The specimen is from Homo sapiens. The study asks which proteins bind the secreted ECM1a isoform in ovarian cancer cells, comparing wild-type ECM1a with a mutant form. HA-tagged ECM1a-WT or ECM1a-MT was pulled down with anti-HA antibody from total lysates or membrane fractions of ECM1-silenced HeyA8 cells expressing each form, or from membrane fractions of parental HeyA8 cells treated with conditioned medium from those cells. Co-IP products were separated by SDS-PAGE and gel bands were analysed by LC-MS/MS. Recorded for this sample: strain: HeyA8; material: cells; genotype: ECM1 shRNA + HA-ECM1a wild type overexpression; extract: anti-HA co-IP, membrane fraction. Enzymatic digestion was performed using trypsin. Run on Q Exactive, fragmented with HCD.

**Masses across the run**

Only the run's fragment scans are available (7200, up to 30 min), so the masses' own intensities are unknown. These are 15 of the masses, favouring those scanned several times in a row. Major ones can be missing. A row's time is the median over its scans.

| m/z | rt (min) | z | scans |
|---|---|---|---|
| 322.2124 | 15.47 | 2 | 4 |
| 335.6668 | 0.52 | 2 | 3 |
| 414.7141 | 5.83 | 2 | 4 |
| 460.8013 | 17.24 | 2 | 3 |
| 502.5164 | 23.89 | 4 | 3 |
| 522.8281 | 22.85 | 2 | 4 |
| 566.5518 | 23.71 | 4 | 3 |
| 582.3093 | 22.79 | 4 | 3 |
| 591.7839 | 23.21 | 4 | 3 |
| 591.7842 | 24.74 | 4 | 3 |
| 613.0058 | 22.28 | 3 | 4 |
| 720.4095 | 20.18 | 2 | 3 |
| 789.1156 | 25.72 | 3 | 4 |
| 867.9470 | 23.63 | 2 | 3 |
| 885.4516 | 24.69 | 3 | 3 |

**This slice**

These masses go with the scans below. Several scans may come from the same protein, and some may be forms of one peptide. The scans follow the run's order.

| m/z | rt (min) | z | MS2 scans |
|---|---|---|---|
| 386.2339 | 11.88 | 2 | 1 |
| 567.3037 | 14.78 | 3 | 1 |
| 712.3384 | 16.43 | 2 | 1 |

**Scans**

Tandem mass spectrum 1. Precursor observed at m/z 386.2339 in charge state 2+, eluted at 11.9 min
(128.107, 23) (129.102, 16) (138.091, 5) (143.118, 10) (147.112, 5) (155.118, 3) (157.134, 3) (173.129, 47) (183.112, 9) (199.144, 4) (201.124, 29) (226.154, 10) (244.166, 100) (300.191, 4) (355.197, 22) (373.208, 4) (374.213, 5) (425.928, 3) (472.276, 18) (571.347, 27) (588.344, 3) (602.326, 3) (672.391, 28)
Fragment matches: 147.112 (y1), 244.166 (y2), 373.208 (y3), 472.276 (y4), 672.391 (y6), 300.191 (b3), 129.102 (y1-H2O), 226.154 (y2-H2O), 355.197 (y3-H2O), 173.129 (int. SI-CO), 183.112 (int. SI-H2O), 201.124 (int. SI)
Possible identities:
1) VSIVEPK (99%)
Source protein: Small ribosomal subunit protein uS3 (RPS3, P23396)

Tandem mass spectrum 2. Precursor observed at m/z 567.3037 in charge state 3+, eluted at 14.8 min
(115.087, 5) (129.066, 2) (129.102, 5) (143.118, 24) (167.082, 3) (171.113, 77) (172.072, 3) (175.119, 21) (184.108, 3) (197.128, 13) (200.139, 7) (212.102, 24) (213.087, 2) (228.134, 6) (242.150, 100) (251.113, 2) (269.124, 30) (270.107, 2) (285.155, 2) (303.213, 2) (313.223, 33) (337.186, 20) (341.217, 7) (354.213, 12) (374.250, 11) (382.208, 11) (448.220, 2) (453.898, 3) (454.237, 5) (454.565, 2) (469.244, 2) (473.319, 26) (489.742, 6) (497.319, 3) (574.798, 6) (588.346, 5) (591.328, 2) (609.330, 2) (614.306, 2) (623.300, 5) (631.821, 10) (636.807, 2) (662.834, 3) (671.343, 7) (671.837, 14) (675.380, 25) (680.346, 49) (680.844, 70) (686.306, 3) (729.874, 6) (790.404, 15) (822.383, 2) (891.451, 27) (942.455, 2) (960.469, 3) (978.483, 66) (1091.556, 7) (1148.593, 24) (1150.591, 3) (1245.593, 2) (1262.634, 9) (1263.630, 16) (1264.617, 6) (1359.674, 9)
Fragment matches: 1091.556 (y10), 1148.593 (y11), 574.798 (y11^2), 1262.634 (y12), 631.821 (y12^2), 1359.674 (y13), 680.346 (y13^2), 453.898 (y13^3), 228.134 (b2), 341.217 (b3), 609.330 (b6), 129.102 (y1-H2O), 1245.593 (y12-NH3), 623.300 (y12-NH3^2), 671.343 (y13-H2O^2), 671.837 (y13-NH3^2), 591.328 (b6-H2O), 200.139 (a2), 313.223 (a3), 269.124 (int. PNG), 382.208 (int. IPNG), 680.844 (y13^2 iso1)
Possible identities:
1) NLIPNGSSITVNQTNK (60%)
Source protein: E3 ISG15--protein ligase HERC5 (HERC5, Q9UII4), if the peptide is right

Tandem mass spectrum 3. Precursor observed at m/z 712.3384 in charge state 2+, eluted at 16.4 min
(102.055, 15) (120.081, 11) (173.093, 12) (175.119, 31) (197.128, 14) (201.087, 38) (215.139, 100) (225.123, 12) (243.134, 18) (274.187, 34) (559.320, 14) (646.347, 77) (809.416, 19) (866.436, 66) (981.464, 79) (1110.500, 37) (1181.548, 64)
Fragment matches: 175.119 (y1), 274.187 (y2), 559.320 (y5), 646.347 (y6), 809.416 (y7), 866.436 (y8), 981.464 (y9), 1110.500 (y10), 1181.548 (y11), 243.134 (b2), 225.123 (b2-H2O), 102.055 (a1), 215.139 (a2), 173.093 (int. AE-CO), 201.087 (int. AE)
Possible identities:
1) ELAEDGYSGVEVR (99%)
Source protein: Small ribosomal subunit protein uS3 (RPS3, P23396)

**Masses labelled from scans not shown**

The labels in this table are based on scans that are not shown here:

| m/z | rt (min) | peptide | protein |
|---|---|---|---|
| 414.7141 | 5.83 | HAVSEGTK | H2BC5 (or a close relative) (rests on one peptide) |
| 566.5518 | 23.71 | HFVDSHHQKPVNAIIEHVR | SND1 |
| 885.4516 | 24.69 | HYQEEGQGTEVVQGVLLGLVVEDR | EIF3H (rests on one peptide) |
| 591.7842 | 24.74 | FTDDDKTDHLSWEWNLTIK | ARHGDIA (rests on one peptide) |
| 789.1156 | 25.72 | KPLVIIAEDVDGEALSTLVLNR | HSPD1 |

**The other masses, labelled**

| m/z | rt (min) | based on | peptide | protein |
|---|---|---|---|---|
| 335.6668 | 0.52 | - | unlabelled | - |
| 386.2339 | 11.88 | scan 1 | VSIVEPK | RPS3 |
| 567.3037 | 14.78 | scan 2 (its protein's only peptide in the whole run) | NLIPNGSSITVNQTNK (uncertain) | HERC5, if the peptide is right (rests on one peptide) |
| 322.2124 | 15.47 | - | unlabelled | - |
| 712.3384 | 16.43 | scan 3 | ELAEDGYSGVEVR | RPS3 |
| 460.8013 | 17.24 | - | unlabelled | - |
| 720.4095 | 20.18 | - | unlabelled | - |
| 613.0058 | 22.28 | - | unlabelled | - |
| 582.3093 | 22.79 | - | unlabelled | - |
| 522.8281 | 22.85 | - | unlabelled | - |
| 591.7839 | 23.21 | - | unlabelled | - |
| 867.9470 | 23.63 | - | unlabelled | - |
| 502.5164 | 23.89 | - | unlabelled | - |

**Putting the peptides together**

- Scans 1 and 3: 2 peptides of Small ribosomal subunit protein uS3 (RPS3, P23396). These scans cover residues 28-40 and 208-214 of its 243 residues.